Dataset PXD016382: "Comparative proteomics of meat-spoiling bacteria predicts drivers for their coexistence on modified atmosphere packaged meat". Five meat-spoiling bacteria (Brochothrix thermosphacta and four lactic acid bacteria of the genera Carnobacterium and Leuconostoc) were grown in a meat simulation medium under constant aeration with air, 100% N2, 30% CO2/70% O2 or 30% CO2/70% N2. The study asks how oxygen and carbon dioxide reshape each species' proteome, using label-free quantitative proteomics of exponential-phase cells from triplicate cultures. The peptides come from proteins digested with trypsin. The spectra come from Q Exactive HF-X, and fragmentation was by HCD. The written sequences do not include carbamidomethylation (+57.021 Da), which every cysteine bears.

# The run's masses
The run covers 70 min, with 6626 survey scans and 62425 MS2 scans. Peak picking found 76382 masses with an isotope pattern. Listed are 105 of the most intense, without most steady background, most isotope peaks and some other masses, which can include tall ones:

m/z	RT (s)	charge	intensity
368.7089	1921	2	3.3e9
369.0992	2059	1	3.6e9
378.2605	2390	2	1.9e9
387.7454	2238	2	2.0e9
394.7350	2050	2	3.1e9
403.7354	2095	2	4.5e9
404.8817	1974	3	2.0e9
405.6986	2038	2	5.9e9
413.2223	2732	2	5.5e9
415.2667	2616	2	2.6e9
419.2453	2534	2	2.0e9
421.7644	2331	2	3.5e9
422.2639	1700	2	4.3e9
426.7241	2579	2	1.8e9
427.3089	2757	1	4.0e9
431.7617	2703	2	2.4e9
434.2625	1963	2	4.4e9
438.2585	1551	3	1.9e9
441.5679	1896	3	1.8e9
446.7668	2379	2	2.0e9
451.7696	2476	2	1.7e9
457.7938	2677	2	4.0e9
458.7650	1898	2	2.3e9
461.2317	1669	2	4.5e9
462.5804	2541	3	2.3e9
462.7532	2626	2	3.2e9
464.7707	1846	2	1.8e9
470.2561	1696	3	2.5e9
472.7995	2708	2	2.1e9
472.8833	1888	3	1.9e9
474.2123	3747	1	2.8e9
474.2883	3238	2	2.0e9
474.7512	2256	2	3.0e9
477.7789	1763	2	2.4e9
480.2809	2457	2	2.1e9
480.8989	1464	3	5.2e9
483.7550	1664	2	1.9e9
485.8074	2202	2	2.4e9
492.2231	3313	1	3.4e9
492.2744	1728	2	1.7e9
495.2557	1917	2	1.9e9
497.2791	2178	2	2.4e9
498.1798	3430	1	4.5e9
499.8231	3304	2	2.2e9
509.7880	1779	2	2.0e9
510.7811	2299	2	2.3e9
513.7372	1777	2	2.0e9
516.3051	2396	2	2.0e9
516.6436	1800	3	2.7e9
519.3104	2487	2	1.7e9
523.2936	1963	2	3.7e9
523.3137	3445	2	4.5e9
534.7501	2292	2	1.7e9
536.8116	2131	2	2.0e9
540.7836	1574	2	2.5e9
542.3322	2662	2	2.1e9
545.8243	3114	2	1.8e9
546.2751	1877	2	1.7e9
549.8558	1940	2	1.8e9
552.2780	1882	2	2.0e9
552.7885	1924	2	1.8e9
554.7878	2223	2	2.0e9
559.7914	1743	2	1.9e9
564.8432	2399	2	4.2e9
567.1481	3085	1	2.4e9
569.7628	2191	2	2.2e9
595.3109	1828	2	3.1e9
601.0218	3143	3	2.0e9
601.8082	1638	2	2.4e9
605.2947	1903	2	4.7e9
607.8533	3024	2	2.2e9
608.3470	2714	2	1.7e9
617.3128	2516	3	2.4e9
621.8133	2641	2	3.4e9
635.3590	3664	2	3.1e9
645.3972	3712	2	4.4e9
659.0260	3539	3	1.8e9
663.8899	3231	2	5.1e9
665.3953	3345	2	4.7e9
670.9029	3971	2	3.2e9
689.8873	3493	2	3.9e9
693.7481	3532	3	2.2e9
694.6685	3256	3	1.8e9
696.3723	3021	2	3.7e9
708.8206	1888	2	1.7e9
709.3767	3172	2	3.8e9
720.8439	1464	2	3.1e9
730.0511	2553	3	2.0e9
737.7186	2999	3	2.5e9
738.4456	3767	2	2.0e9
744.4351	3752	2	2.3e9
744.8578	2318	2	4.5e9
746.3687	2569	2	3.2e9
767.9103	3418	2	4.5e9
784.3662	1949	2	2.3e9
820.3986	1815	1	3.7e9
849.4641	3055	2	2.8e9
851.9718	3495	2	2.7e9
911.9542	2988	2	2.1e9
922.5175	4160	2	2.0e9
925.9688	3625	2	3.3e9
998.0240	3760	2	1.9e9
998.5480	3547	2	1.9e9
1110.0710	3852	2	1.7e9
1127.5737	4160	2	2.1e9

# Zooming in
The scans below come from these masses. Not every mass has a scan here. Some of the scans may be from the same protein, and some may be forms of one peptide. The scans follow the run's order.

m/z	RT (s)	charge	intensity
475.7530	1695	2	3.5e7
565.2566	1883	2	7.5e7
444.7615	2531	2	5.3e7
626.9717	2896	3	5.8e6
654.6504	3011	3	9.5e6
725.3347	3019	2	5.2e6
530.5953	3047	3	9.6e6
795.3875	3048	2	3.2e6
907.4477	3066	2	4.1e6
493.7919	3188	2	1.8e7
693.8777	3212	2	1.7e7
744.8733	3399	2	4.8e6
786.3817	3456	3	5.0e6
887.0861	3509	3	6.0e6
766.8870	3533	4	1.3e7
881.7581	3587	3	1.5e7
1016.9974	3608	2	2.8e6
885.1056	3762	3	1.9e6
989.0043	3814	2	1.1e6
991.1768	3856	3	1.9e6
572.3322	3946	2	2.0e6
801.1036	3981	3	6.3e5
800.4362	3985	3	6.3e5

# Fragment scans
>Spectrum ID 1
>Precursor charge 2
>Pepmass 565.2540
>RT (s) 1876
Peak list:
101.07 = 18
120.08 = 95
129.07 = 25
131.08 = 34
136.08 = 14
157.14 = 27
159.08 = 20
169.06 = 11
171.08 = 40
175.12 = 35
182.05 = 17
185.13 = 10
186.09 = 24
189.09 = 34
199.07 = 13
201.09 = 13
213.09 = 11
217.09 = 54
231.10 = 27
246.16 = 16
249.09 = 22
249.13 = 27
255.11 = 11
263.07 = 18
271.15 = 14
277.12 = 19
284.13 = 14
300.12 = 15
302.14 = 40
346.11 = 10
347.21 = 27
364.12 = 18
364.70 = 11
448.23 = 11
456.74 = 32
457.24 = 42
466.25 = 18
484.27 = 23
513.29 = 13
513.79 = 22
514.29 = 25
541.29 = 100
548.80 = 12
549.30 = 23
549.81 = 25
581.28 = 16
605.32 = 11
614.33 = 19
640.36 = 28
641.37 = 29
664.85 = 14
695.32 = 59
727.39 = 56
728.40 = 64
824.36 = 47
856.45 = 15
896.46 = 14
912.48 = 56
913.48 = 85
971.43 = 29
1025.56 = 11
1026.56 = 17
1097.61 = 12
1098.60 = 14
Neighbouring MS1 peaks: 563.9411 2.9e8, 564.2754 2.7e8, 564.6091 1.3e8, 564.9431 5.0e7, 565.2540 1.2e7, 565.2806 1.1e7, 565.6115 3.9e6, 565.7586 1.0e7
Peak assignments: 101.07 = immonium Q, 120.08 = immonium F, 131.08 = a2, 136.08 = immonium Y, 159.08 = b2, 175.12 = y1, 448.23 = y3-18, 466.25 = y3, 581.28 = y4, 695.32 = y5, 824.36 = y6, 971.43 = y7
Possible identities: {"SAFENDYQR": 0.90}
Probable second peptide in the scan: TDM(+15.99)TEAIGQSVGHTAR (3+), giving 217.09 = b2, 246.16 = y2, 347.21 = y3, 364.12 = b3, 484.27 = y4, 541.29 = y5, 640.36 = y6, 727.39 = y7, 912.48 = y9, 1025.56 = y10

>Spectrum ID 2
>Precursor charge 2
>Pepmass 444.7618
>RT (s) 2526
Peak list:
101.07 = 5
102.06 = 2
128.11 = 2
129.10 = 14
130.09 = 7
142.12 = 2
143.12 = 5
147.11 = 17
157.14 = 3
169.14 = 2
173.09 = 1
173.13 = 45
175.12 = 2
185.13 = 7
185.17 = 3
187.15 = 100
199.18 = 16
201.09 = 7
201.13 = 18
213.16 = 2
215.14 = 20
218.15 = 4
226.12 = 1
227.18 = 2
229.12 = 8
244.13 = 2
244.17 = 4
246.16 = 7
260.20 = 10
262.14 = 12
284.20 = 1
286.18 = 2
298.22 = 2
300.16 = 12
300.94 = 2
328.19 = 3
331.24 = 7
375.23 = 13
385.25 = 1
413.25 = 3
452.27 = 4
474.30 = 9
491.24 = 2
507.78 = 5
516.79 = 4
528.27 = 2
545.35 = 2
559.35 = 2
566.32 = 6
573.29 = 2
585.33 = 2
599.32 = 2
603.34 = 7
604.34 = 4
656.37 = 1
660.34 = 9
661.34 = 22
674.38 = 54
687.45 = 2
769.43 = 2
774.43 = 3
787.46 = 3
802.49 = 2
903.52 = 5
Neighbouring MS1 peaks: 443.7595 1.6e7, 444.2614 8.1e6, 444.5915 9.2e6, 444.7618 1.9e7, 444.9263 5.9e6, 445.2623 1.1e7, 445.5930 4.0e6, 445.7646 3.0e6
Peak assignments: 102.06 = immonium E, 129.10 = y1-18, 130.09 = y1-17, 147.11 = y1, 157.14 = internal LA-28, 173.09 = internal AE-28, 185.13 = internal LA, 185.17 = internal VL-28, 187.15 = a2, 201.09 = internal AE, 213.16 = internal VL, 215.14 = b2, 229.12 = internal EV, 244.13 = y2-18, 262.14 = y2, 286.18 = b3, 300.16 = internal AEV, 328.19 = internal VLD, 375.23 = y3, 413.25 = internal LAEV, 474.30 = y4, 585.33 = y5-18, 603.34 = y5, 656.37 = y6-18, 674.38 = y6, 787.46 = y7
Possible identities: {"TLAEVLDK": 0.99}
Probable second peptide in the scan: SLVETDKIDLAK (3+), giving 201.13 = b2, 218.15 = y2, 331.24 = y3, 559.35 = y5, 687.45 = y6, 903.52 = y8

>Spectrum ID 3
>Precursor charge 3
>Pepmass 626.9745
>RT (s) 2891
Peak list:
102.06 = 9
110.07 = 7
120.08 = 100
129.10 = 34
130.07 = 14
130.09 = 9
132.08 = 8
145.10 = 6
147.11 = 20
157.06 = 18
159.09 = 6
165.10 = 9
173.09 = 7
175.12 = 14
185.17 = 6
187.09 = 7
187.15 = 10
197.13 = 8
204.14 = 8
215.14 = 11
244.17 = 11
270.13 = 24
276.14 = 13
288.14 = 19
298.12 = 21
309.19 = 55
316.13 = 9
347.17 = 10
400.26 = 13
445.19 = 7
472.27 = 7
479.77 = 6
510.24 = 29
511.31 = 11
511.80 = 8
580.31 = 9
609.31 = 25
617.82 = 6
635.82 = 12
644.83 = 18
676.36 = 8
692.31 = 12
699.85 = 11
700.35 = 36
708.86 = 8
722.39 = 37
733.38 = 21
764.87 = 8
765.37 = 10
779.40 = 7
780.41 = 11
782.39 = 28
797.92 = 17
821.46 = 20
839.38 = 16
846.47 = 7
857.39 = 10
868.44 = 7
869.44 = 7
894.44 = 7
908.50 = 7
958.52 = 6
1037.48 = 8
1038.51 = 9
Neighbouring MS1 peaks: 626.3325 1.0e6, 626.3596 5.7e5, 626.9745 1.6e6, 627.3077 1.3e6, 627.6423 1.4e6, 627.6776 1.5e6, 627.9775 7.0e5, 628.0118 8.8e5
Peak assignments: 102.06 = a1, 110.07 = immonium H, 120.08 = immonium F, 159.09 = immonium W, 175.12 = y1, 288.14 = a2, 298.12 = b2-18, 316.13 = b2, 347.17 = y3, 445.19 = b3-18, 479.77 = y8^2+, 510.24 = y4, 580.31 = y10^2+, 609.31 = y5, 635.82 = y11-18^2+, 644.83 = y11^2+, 699.85 = y12-18^2+, 700.35 = y12-17^2+, 708.86 = y12^2+, 722.39 = y6, 782.39 = y13^2+, 821.46 = y7, 958.52 = y8
Possible identities: {"EWFQENSHVLVYGDR": 0.99}

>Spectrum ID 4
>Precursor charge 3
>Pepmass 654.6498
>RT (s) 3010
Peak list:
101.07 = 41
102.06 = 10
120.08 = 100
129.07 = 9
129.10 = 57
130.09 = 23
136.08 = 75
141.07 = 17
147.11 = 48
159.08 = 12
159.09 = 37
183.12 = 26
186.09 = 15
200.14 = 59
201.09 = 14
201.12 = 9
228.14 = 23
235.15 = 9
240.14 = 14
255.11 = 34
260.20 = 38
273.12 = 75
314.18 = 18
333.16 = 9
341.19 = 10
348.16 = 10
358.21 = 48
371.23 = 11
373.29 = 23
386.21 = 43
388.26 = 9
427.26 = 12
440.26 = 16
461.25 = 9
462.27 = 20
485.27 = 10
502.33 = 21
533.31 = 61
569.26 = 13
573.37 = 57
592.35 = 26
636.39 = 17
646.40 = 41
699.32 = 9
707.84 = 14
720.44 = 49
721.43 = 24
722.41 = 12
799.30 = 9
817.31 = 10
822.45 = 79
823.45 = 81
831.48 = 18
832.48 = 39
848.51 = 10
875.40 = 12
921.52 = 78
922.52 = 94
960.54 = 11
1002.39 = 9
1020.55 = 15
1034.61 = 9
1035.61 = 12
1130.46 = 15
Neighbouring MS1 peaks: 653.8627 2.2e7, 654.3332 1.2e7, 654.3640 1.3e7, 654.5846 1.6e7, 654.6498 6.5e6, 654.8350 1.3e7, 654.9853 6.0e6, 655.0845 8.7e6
Peak assignments: 101.07 = immonium Q, 120.08 = immonium F, 159.09 = immonium W, 358.21 = y3-17, 462.27 = y4, 533.31 = y5, 646.40 = y6, 799.30 = b7-18, 817.31 = b7, 832.48 = y7, 960.54 = y8, 1002.39 = b9, 1130.46 = b10
Possible identities: {"NHDDSFTGQQWIASSLR": 0.90}
Probable second peptide in the scan: GTNIVTEGFQLK (2+), giving 147.11 = y1, 159.08 = b2, 260.20 = y2, 273.12 = b3, 386.21 = b4, 388.26 = y3, 592.35 = y5, 822.45 = y7, 921.52 = y8

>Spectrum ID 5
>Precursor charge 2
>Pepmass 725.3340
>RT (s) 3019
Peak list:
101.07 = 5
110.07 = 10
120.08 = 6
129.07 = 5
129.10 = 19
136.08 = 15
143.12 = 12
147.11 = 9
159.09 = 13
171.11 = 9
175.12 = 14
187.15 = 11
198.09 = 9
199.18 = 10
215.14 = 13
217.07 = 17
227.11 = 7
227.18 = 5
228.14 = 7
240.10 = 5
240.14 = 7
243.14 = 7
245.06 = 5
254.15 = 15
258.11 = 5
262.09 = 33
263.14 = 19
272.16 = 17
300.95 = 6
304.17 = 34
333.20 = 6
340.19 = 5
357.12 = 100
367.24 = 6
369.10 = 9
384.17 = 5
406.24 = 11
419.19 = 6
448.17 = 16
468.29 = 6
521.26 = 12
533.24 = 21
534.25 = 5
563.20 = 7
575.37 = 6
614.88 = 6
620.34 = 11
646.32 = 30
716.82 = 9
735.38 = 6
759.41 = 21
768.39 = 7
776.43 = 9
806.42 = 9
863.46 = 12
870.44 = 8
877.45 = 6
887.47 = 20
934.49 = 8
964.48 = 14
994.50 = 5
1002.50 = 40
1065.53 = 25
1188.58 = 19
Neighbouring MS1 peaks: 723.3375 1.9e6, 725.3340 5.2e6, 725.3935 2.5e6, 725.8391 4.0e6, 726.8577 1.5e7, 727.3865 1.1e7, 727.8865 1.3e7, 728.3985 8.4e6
Peak assignments: 101.07 = immonium Q, 159.09 = immonium W, 175.12 = y1, 198.09 = b2-64, 245.06 = b2-17, 262.09 = b2, 304.17 = y2, 384.17 = b3-64, 419.19 = y3, 448.17 = b3, 533.24 = y4, 563.20 = b4, 646.32 = y5, 716.82 = precursor-17^2+, 759.41 = y6, 870.44 = y7-17, 887.47 = y7, 1002.50 = y8, 1188.58 = y9
Possible identities: {"M(+15.99)NWDQLLNDER": 0.99}
Probable second peptide in the scan: GITITSAATTAEWK (2+), giving 147.11 = y1, 171.11 = b2, 272.16 = b3, 333.20 = y2, 735.38 = y6, 806.42 = y7, 877.45 = y8, 964.48 = y9, 1065.53 = y10

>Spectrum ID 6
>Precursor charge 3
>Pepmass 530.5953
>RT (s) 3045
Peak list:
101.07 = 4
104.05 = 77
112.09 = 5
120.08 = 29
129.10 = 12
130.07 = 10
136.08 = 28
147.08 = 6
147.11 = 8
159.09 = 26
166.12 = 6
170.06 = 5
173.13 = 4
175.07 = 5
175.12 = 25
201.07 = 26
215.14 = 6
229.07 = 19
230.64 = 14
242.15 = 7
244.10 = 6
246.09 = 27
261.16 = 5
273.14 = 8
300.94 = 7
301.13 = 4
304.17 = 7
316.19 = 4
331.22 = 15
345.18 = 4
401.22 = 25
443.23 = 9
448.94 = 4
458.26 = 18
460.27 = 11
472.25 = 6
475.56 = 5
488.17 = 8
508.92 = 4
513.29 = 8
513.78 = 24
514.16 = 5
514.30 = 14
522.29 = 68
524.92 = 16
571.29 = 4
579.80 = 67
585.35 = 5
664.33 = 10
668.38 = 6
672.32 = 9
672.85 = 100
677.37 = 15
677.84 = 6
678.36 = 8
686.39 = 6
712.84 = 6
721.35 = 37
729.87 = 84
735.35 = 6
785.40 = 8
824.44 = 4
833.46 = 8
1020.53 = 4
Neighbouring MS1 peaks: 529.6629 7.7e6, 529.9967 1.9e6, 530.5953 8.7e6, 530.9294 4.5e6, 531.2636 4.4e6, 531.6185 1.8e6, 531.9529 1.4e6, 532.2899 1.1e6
Peak assignments: 101.07 = immonium Q, 104.05 = immonium M, 112.09 = immonium R-17, 159.09 = immonium W, 166.12 = y2^2+, 175.12 = y1, 229.07 = b2-17, 230.64 = y3^2+, 242.15 = internal QL, 244.10 = internal DQ, 246.09 = b2, 273.14 = internal NW-28, 301.13 = internal NW, 331.22 = y2, 345.18 = y5^2+, 458.26 = y7^2+, 460.27 = y3, 513.29 = y8-18^2+, 513.78 = y8-17^2+, 522.29 = y8^2+, 524.92 = precursor-17^3+, 571.29 = y9-17^2+, 579.80 = y9^2+, 664.33 = y10-17^2+, 672.32 = y5-17, 672.85 = y10^2+, 721.35 = y11-17^2+, 729.87 = y11^2+, 785.40 = y6-17
Possible identities: {"MNWDQLLNDERR": 0.99}

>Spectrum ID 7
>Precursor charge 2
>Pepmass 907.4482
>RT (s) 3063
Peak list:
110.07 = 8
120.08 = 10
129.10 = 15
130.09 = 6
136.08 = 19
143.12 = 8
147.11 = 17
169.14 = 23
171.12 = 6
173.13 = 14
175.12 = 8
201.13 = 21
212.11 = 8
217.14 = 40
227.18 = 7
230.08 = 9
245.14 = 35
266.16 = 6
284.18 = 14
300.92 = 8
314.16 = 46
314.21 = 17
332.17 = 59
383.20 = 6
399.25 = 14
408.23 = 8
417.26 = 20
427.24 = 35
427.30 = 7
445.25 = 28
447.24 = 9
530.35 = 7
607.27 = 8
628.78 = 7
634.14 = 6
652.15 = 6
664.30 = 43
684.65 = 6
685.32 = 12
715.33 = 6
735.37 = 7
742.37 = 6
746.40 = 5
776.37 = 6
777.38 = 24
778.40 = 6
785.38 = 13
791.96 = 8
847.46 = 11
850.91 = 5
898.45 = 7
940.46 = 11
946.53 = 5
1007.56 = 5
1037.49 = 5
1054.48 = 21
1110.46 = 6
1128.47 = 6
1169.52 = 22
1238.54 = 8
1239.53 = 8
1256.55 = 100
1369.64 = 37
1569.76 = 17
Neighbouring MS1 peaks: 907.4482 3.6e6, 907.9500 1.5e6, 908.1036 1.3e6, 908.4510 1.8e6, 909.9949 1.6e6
Peak assignments: 110.07 = immonium H, 129.10 = y1-18, 130.09 = y1-17, 136.08 = immonium Y, 143.12 = internal IG-28, 147.11 = y1, 171.12 = internal IG, 173.13 = internal SL-28, 201.13 = internal SL, 217.14 = a2, 227.18 = internal LI, 230.08 = internal DN, 245.14 = b2, 266.16 = y2-18, 284.18 = y2, 314.16 = b3-18, 314.21 = internal SLI, 332.17 = b3, 417.26 = a4, 427.24 = b4-18, 445.25 = b4, 447.24 = y3, 607.27 = y4, 628.78 = y10^2+, 664.30 = y5, 685.32 = y11^2+, 776.37 = y13-18^2+, 777.38 = y6, 785.38 = y13^2+, 850.91 = y14^2+, 1054.48 = y8, 1169.52 = y9, 1238.54 = y10-18, 1239.53 = y10-17, 1256.55 = y10, 1369.64 = y11, 1569.76 = y13
Possible identities: {"LMSLISDNYIGCYHK": 0.99}

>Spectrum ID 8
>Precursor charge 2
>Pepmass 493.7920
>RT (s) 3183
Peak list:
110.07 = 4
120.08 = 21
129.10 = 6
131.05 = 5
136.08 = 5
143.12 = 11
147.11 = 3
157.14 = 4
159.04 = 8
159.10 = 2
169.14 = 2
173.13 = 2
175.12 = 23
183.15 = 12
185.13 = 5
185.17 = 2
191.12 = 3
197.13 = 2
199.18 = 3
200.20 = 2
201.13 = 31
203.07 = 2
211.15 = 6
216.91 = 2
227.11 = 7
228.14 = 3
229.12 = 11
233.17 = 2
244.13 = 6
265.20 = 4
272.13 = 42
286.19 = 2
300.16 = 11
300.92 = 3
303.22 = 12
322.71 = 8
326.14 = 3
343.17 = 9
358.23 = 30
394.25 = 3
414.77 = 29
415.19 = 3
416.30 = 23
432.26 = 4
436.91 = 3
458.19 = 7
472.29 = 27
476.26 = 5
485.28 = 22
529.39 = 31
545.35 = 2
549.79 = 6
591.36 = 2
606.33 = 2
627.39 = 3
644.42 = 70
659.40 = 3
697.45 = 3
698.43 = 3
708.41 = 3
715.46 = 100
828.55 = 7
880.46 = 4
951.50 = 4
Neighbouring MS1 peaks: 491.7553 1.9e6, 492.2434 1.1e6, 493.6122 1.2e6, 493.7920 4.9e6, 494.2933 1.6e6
Peak assignments: 175.12 = y1, 265.20 = y4^2+, 322.71 = y5^2+, 326.14 = b3-17, 343.17 = b3, 416.30 = y3, 458.19 = b4, 485.28 = precursor-17^2+, 529.39 = y4, 627.39 = y5-17, 644.42 = y5
Possible identities: {"VDQDIKIR": 0.80, "VDQDIIKR": 0.05}
The order of two neighbouring residues is in doubt.

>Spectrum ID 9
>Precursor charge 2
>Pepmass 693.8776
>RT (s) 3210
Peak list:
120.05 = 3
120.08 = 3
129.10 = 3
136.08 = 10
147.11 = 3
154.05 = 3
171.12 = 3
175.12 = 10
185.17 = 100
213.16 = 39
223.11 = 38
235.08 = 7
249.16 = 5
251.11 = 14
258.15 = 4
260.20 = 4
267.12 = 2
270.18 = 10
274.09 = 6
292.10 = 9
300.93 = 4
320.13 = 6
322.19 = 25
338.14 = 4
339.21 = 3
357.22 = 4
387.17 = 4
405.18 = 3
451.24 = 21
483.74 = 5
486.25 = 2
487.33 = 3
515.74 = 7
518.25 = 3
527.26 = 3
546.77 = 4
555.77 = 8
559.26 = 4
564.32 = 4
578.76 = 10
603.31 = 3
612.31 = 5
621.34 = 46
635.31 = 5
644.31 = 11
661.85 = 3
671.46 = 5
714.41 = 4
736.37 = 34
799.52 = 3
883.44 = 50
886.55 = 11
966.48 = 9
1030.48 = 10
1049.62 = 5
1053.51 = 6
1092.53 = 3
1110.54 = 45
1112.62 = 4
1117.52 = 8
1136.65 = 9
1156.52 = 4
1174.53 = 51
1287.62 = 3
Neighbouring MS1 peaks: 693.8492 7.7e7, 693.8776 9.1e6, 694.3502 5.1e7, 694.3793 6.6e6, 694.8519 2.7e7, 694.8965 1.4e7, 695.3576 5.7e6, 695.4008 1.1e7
Peak assignments: 129.10 = y1-18, 136.08 = immonium Y, 147.11 = y1, 223.11 = a2, 251.11 = b2, 260.20 = y2, 320.13 = b3-18, 338.14 = b3, 487.33 = y4, 671.46 = y6, 799.52 = y7, 886.55 = y8, 1049.62 = y9, 1110.54 = b10-17, 1136.65 = y10
Possible identities: {"SYSYSQALNILK": 0.99}
Probable second peptide in the scan: VLGSM(+15.99)FDGIEFR (2+), giving 175.12 = y1, 213.16 = b2, 270.18 = b3, 322.19 = y2, 357.22 = b4, 451.24 = y3, 564.32 = y4, 621.34 = y5, 736.37 = y6, 883.44 = y7, 1030.48 = y8, 1117.52 = y9, 1174.53 = y10, 1287.62 = y11

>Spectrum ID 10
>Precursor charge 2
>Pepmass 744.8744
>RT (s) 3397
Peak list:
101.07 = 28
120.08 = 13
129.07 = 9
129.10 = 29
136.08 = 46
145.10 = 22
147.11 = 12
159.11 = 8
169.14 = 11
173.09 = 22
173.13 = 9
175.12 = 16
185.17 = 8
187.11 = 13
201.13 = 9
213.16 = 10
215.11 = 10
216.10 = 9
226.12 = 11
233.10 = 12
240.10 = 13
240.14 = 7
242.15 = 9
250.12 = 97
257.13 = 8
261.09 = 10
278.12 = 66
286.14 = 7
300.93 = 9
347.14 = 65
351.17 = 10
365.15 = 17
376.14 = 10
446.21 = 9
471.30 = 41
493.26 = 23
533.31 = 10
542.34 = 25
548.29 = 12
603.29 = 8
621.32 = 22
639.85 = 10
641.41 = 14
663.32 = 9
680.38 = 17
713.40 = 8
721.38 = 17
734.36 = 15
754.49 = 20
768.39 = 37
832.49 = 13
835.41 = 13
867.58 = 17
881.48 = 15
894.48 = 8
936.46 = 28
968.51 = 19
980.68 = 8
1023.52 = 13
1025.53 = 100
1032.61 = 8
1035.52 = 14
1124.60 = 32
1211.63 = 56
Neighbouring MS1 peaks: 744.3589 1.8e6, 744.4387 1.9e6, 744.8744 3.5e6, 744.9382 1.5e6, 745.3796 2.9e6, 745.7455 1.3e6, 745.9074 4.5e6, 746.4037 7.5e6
Peak assignments: 101.07 = immonium Q, 120.08 = immonium F, 136.08 = immonium Y, 159.11 = internal SV-28, 173.13 = internal SL-28, 175.12 = y1, 187.11 = internal SV, 201.13 = internal SL, 250.12 = a2, 261.09 = b2-17, 278.12 = b2, 347.14 = b3-18, 365.15 = b3, 446.21 = b4-18, 493.26 = y4, 621.32 = y5, 768.39 = y6, 881.48 = y7, 968.51 = y8, 1025.53 = y9, 1124.60 = y10, 1211.63 = y11
Possible identities: {"NYSVGSLFQGFNR": 0.99}
Probable second peptide in the scan: TGGYELLLVAPQVK (2+), giving 147.11 = y1, 216.10 = b3, 471.30 = y4, 542.34 = y5, 641.41 = y6, 754.49 = y7, 867.58 = y8

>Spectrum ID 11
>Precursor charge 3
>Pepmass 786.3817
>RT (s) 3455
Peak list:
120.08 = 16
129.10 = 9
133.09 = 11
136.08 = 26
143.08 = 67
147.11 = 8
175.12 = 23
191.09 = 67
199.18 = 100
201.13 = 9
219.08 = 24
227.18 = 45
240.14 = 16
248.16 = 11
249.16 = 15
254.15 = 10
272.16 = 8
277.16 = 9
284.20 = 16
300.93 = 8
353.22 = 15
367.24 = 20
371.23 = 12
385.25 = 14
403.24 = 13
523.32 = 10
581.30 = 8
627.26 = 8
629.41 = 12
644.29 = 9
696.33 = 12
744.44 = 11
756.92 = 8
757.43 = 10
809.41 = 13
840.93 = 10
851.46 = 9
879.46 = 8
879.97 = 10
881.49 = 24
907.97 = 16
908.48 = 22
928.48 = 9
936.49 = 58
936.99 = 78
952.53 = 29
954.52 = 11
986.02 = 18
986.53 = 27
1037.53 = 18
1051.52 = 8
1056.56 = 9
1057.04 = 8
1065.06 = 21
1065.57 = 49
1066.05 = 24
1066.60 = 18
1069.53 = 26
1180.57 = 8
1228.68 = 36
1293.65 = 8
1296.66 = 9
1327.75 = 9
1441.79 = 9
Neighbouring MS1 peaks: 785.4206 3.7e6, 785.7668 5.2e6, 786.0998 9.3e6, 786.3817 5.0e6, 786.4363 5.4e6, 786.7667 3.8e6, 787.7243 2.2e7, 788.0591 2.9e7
Peak assignments: 120.08 = immonium F, 129.10 = y1-18, 136.08 = immonium Y, 147.11 = y1, 191.09 = a2, 219.08 = b2, 248.16 = y2, 581.30 = y5, 696.33 = y6, 809.41 = y7, 1037.53 = y19-64^2+, 1051.52 = y9, 1069.53 = y19^2+, 1180.57 = y10, 1293.65 = y11
Possible identities: {"SMGGM(+15.99)VAYHLLENQLDDAFTK selected as M+1": 0.90}

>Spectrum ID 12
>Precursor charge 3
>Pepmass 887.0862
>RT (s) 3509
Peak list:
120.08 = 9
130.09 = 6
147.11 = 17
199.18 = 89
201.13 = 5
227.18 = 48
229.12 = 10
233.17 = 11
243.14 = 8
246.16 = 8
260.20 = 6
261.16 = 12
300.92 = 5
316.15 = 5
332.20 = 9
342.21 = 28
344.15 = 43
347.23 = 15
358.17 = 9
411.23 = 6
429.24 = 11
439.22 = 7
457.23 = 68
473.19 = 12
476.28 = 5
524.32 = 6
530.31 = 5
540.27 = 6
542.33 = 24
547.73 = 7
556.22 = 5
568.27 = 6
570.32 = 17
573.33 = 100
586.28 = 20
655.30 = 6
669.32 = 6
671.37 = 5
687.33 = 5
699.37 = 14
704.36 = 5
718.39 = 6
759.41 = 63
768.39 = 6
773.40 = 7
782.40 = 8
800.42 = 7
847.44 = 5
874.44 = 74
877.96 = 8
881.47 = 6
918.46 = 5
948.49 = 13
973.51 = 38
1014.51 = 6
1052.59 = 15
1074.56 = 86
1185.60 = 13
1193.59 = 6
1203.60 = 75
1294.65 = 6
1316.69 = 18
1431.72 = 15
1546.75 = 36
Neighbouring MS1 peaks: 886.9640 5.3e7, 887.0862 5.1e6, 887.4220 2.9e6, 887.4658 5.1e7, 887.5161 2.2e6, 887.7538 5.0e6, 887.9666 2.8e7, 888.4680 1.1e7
Peak assignments: 120.08 = immonium F, 530.31 = y5, 547.73 = b9^2+, 718.39 = y7, 847.44 = y8, 948.49 = y9
Possible identities: {"M(+15.99)GYFHADQQLFDEITESTGALNR": 0.60}

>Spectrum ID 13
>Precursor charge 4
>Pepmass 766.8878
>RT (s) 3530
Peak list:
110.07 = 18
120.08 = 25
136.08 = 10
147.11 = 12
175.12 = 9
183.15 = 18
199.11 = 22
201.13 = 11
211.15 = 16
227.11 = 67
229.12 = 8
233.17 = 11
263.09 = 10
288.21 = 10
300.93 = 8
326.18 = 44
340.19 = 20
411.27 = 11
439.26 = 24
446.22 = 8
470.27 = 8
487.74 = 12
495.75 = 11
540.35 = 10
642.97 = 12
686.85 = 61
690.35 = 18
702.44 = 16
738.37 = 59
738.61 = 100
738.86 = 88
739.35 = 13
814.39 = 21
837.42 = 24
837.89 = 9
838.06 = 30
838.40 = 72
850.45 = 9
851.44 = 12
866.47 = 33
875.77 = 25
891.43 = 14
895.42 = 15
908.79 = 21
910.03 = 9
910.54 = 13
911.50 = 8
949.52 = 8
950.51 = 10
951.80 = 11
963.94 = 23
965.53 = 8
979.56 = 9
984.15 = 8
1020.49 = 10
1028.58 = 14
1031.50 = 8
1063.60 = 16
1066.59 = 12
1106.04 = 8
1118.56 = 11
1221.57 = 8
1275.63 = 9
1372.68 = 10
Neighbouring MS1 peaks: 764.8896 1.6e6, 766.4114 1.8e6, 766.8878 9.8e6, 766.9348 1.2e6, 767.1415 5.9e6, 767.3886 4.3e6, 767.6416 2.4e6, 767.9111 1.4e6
Peak assignments: 110.07 = immonium H, 120.08 = immonium F, 175.12 = y1, 183.15 = a2, 211.15 = b2, 288.21 = y2, 326.18 = internal PEV, 340.19 = b3, 411.27 = a4, 439.26 = b4, 487.74 = y8^2+, 642.97 = y17^3+, 686.85 = y12^2+, 690.35 = y6, 738.37 = y27^4+, 738.61 = y27^4+ isotope, 738.86 = y27^4+ 2nd isotope, 814.39 = y22^3+, 837.42 = y7, 837.89 = y15^2+, 875.77 = y24^3+, 895.42 = y16^2+, 908.79 = y25^3+, 951.80 = y26^3+, 963.94 = y17^2+, 984.15 = y27^3+, 1020.49 = y18^2+, 1031.50 = y9, 1275.63 = y11, 1372.68 = y12
Possible identities: {"IPEVLACAGLLHDMGNPPFGHFGEESIR selected as M+1": 0.99}

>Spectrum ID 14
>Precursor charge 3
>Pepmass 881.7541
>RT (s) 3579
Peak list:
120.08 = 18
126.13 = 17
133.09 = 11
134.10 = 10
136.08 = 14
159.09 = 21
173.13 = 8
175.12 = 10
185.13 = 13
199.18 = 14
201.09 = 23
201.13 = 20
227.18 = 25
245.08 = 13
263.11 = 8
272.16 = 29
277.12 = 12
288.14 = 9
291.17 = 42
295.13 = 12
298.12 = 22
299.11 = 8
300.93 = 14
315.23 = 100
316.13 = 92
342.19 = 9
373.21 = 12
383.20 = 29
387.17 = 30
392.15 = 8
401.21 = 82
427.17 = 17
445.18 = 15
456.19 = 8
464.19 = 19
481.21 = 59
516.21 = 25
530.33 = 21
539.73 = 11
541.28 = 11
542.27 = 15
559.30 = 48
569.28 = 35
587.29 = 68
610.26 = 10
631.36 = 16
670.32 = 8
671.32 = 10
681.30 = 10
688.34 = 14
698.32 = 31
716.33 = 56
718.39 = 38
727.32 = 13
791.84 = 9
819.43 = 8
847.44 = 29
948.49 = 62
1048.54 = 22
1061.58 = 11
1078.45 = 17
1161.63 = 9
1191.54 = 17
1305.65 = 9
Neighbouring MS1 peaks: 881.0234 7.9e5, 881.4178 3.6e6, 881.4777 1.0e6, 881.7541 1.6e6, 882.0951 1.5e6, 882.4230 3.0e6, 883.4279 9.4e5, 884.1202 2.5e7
Peak assignments: 120.08 = immonium F, 136.08 = immonium Y, 175.12 = y1, 392.15 = internal FDE, 539.73 = b9^2+, 631.36 = y6, 718.39 = y7, 727.32 = b12^2+, 791.84 = b13^2+, 847.44 = y8, 948.49 = y9, 1061.58 = y10, 1078.45 = b9, 1191.54 = b10, 1305.65 = y12
Possible identities: {"MGYFHADQQLFDEITESTGALNR": 0.90}

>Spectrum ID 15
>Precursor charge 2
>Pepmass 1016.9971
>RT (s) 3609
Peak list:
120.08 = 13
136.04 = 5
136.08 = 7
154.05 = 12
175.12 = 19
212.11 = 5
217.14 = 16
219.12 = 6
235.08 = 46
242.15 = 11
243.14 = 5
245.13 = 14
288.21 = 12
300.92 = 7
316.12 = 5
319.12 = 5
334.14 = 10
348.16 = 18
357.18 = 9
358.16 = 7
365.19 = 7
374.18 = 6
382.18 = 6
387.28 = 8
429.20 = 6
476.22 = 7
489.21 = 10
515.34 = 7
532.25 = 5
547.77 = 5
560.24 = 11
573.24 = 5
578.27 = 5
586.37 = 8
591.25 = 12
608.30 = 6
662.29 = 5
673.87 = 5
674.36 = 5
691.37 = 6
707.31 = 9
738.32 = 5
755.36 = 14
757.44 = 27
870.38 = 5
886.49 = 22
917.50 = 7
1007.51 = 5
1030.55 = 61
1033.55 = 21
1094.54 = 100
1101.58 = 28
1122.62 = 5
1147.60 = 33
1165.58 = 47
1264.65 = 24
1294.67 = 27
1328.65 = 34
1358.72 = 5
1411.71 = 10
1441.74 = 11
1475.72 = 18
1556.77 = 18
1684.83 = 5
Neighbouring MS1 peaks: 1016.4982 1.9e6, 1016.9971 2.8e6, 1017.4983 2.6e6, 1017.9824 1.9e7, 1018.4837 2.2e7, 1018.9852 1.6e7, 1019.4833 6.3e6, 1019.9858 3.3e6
Peak assignments: 120.08 = immonium F, 175.12 = y1, 235.08 = b2, 288.21 = y2, 334.14 = internal FEG, 348.16 = b3, 357.18 = internal LQD, 387.28 = y3, 476.22 = b4, 515.34 = y4, 573.24 = b5-18, 586.37 = y5, 591.25 = b5, 738.32 = b6, 757.44 = y7, 886.49 = y8, 1033.55 = y9, 1147.60 = y10, 1294.67 = y11, 1441.74 = y12, 1556.77 = y13, 1684.83 = y14
Possible identities: {"SM(+15.99)LQDFFNFEGNAQVLR selected as M+1": 0.99}

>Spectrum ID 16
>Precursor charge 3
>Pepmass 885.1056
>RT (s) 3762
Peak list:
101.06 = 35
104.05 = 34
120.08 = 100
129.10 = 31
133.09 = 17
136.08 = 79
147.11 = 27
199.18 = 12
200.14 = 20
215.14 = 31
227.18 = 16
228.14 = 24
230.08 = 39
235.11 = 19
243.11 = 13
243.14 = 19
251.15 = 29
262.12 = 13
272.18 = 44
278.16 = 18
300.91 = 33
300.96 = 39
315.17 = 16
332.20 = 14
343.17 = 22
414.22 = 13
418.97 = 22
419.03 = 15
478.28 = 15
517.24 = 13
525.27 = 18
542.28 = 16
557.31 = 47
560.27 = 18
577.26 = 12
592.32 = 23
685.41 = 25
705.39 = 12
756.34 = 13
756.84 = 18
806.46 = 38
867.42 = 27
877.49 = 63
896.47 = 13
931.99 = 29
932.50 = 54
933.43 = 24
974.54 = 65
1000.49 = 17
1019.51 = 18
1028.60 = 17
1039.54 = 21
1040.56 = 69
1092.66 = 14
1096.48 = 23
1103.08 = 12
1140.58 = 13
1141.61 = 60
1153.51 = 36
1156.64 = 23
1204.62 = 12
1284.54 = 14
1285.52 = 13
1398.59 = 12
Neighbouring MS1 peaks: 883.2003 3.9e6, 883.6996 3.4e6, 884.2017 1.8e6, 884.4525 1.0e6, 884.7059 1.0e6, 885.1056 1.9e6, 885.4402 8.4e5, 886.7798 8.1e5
Peak assignments: 104.05 = immonium M, 120.08 = immonium F, 129.10 = y1-18, 136.08 = immonium Y, 147.11 = y1, 251.15 = b2, 278.16 = y2, 315.17 = internal LNS, 414.22 = b3, 478.28 = y4, 542.28 = b4, 577.26 = b9^2+, 592.32 = y5, 756.34 = b12^2+, 756.84 = b12^2+ isotope, 806.46 = y7, 877.49 = y8, 933.43 = b7, 1040.56 = y9, 1096.48 = b8, 1141.61 = y10, 1153.51 = b9, 1284.54 = b10, 1398.59 = b11
Possible identities: {"LHYQFDEYGMNLTYATLNSIMK selected as M+1": 0.99}

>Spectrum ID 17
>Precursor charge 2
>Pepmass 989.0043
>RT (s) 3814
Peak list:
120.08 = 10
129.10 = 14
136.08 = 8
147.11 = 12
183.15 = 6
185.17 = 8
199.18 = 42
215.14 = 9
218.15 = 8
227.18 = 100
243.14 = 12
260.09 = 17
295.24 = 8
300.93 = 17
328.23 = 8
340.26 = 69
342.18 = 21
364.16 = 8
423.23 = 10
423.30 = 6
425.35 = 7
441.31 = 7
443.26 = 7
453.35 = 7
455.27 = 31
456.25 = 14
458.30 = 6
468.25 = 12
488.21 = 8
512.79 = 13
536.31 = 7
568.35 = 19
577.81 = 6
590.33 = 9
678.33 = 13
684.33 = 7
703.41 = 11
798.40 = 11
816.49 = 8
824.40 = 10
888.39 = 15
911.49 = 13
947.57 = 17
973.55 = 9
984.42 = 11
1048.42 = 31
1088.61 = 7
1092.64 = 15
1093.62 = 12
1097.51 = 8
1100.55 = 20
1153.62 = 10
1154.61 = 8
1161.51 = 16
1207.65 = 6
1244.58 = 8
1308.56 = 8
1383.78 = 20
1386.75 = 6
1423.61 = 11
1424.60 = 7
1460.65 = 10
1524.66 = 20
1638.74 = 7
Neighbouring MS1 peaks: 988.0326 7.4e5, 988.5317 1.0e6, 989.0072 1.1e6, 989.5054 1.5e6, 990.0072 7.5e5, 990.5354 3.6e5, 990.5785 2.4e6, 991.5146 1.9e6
Peak assignments: 120.08 = immonium F, 129.10 = y1-18, 136.08 = immonium Y, 147.11 = y1, 199.18 = a2, 215.14 = internal IT, 218.15 = y2, 227.18 = b2, 328.23 = internal LIT, 340.26 = b3, 364.16 = internal TDF, 425.35 = a4, 441.31 = internal LLIT, 443.26 = internal LITD, 453.35 = b4, 468.25 = y4, 684.33 = y6, 816.49 = b7, 888.39 = y8, 984.42 = y9-64, 1048.42 = y9, 1097.51 = y10-64, 1161.51 = y10, 1244.58 = y11-64, 1308.56 = y11, 1423.61 = y12, 1460.65 = y13-64, 1524.66 = y13
Possible identities: {"LLLITDFICGM(+15.99)TDSYAK": 0.99}

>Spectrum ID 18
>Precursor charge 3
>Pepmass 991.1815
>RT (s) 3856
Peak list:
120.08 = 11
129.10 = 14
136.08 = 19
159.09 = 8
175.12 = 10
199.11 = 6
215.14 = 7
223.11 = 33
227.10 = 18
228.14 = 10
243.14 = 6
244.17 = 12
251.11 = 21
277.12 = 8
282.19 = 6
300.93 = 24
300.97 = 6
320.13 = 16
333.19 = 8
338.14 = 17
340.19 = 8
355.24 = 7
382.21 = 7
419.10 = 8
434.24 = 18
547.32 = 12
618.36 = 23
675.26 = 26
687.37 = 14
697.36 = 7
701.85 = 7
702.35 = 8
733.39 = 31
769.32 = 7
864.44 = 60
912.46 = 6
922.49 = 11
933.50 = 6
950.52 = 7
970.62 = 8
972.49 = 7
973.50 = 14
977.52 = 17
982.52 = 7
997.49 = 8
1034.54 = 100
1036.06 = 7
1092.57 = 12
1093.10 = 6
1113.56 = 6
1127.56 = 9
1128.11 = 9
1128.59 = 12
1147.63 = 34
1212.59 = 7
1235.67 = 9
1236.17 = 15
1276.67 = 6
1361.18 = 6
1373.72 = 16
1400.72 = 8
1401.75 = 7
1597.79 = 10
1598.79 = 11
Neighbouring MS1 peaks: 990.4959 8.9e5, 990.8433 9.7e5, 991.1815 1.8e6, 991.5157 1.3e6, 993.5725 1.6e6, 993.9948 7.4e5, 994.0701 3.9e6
Peak assignments: 136.08 = immonium Y, 175.12 = y1, 199.11 = internal PE-28, 215.14 = internal IT, 223.11 = a2, 227.10 = internal PE, 228.14 = internal LN, 243.14 = internal EI, 251.11 = b2, 320.13 = b3-18, 333.19 = y3, 338.14 = b3, 340.19 = internal PEI, 434.24 = y4, 547.32 = y5, 618.36 = y6, 687.37 = y13^2+, 733.39 = y7, 769.32 = b7-18, 864.44 = y8, 912.46 = b16^2+, 922.49 = y17^2+, 977.52 = y9, 1034.54 = y10, 1036.06 = y19^2+, 1127.56 = b10, 1128.11 = y21^2+, 1147.63 = y11, 1212.59 = b22^2+, 1235.67 = y23^2+, 1236.17 = y23^2+ isotope, 1276.67 = y12, 1373.72 = y13, 1597.79 = b14, 1598.79 = b14 isotope
Possible identities: {"SYSYSQALNILKDNPEIGIMDAITASR selected as M+1": 0.99}

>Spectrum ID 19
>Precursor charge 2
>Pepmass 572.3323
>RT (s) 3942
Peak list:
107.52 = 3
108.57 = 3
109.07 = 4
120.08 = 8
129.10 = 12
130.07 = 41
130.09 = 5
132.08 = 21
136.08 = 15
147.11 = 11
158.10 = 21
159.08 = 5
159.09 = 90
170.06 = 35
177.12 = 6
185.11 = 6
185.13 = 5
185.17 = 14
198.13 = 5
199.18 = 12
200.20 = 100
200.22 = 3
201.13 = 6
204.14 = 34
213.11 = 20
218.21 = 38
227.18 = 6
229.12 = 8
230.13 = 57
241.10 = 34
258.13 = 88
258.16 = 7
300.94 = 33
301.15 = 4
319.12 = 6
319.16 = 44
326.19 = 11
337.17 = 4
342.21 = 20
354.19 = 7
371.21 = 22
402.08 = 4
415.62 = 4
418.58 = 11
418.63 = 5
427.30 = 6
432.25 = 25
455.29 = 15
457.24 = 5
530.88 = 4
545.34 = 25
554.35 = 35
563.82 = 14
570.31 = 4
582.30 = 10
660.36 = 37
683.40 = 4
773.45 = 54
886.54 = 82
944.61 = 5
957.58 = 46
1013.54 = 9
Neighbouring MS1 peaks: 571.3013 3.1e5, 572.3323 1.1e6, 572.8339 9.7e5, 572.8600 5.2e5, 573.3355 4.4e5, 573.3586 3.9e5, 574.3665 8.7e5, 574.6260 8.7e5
Peak assignments: 129.10 = y1-18, 130.09 = y1-17, 147.11 = y1, 159.09 = immonium W, 185.13 = internal AL, 199.18 = internal LL-28, 201.13 = internal LD-28, 204.14 = y2, 227.18 = internal LL, 229.12 = internal LD, 230.13 = a2, 258.13 = b2, 301.15 = y3-18, 319.16 = y3, 342.21 = internal LLD, 371.21 = b3, 432.25 = y4, 455.29 = internal LLDL, 457.24 = internal DLID, 545.34 = y5, 563.82 = precursor-17^2+, 660.36 = y6, 773.45 = y7, 886.54 = y8, 957.58 = y9
Possible identities: {"WALLDLIDGK": 0.99}

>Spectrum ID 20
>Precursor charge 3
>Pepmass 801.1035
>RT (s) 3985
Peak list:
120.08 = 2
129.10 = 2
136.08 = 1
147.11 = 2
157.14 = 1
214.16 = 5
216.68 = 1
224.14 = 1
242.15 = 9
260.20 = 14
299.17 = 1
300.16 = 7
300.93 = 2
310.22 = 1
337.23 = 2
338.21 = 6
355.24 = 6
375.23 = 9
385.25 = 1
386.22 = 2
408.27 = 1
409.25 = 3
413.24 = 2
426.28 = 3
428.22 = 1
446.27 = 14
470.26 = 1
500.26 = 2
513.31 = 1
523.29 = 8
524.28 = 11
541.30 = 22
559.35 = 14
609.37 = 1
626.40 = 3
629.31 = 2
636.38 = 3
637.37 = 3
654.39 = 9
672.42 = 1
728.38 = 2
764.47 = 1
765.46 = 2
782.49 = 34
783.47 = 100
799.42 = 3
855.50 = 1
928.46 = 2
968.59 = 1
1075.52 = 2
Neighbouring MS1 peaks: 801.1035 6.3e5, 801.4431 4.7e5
Peak assignments: 120.08 = immonium F, 386.22 = y3, 500.26 = y4, 629.31 = y5, 728.38 = y6, 799.42 = y7, 855.50 = b8, 928.46 = y8, 968.59 = b9, 1075.52 = y9
Possible identities: {"KDIVSIAQILNEFEAVENPNR selected as M+2": 0.90}

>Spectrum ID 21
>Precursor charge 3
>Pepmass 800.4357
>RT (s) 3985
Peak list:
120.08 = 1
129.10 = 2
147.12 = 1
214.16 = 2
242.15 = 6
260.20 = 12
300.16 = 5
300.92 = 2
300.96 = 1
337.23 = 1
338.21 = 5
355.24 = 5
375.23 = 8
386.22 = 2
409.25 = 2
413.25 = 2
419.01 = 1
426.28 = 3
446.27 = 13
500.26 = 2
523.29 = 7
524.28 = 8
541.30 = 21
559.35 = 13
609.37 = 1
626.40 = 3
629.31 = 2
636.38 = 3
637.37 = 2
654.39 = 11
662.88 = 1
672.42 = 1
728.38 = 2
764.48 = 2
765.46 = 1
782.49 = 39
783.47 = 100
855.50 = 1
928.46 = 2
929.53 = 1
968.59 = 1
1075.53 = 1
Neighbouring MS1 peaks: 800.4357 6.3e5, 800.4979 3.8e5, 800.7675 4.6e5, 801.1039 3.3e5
Peak assignments: 120.08 = immonium F, 386.22 = y3, 500.26 = y4, 629.31 = y5, 662.88 = b12^2+, 728.38 = y6, 855.50 = b8, 928.46 = y8, 968.59 = b9, 1075.53 = y9
Possible identities: {"KDIVSIAQILNEFEAVENPNR": 0.90}

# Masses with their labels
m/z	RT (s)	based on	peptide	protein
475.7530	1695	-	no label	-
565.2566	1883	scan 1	SAFENDYQR	Deoxyguanosinetriphosphate triphosphohydrolase (A0AAW9K611)
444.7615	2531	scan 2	TLAEVLDK	Deoxyguanosinetriphosphate triphosphohydrolase (A0AAW9K611)
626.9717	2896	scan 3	EWFQENSHVLVYGDR	Deoxyguanosinetriphosphate triphosphohydrolase (A0AAW9K611)
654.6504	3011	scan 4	NHDDSFTGQQWIASSLR	Deoxyguanosinetriphosphate triphosphohydrolase (A0AAW9K611)
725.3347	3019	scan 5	M(+15.99)NWDQLLNDER	Deoxyguanosinetriphosphate triphosphohydrolase (A0AAW9K611)
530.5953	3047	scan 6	MNWDQLLNDERR	Deoxyguanosinetriphosphate triphosphohydrolase (A0AAW9K611)
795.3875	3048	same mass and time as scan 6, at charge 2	MNWDQLLNDERR	Deoxyguanosinetriphosphate triphosphohydrolase (A0AAW9K611)
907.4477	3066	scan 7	LMSLISDNYIGCYHK	Deoxyguanosinetriphosphate triphosphohydrolase (A0AAW9K611)
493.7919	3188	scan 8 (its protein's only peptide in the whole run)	VDQDIKIR (uncertain)	Helix-turn-helix domain-containing protein (A0AB35FZ01), if the peptide is right (rests on one peptide)
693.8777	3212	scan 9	SYSYSQALNILK	DUF975 family protein (A0AAW9K4Y8)
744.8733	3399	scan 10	NYSVGSLFQGFNR	DUF975 family protein (A0AAW9K4Y8)
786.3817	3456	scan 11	SMGGM(+15.99)VAYHLLENQLDDAFTK selected as M+1	Deoxyguanosinetriphosphate triphosphohydrolase (A0AAW9K611)
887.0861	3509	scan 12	M(+15.99)GYFHADQQLFDEITESTGALNR (uncertain)	Deoxyguanosinetriphosphate triphosphohydrolase (A0AAW9K611), if the peptide is right
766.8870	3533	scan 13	IPEVLACAGLLHDMGNPPFGHFGEESIR selected as M+1	Deoxyguanosinetriphosphate triphosphohydrolase (A0AAW9K611)
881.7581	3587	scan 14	MGYFHADQQLFDEITESTGALNR	Deoxyguanosinetriphosphate triphosphohydrolase (A0AAW9K611)
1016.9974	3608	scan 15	SM(+15.99)LQDFFNFEGNAQVLR selected as M+1	Deoxyguanosinetriphosphate triphosphohydrolase (A0AAW9K611)
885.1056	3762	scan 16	LHYQFDEYGMNLTYATLNSIMK selected as M+1	Deoxyguanosinetriphosphate triphosphohydrolase (A0AAW9K611)
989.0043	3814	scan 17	LLLITDFICGM(+15.99)TDSYAK	Deoxyguanosinetriphosphate triphosphohydrolase (A0AAW9K611)
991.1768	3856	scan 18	SYSYSQALNILKDNPEIGIMDAITASR selected as M+1	DUF975 family protein (A0AAW9K4Y8)
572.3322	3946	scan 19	WALLDLIDGK	DUF975 family protein (A0AAW9K4Y8)
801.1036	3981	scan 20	KDIVSIAQILNEFEAVENPNR selected as M+2	Deoxyguanosinetriphosphate triphosphohydrolase (A0AAW9K611)
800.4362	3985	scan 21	KDIVSIAQILNEFEAVENPNR	Deoxyguanosinetriphosphate triphosphohydrolase (A0AAW9K611)

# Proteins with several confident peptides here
- Scans 1, 2, 3, 4, 5, 6, 7, 11, 13, 14, 15, 16, 17, 20 and 21: 14 peptides of Deoxyguanosinetriphosphate triphosphohydrolase (RAK27_15375, A0AAW9K611). These scans cover residues 1-12, 27-35, 76-96, 102-169, 174-195, 213-235, 262-282, 300-316, 410-424 and 439-455 of its 465 residues. Scan 12 may belong here too.
- Scans 9, 10, 18 and 19: 4 peptides of DUF975 family protein (RAK27_06540, A0AAW9K4Y8). These scans cover residues 98-120 and 151-177 of its 274 residues.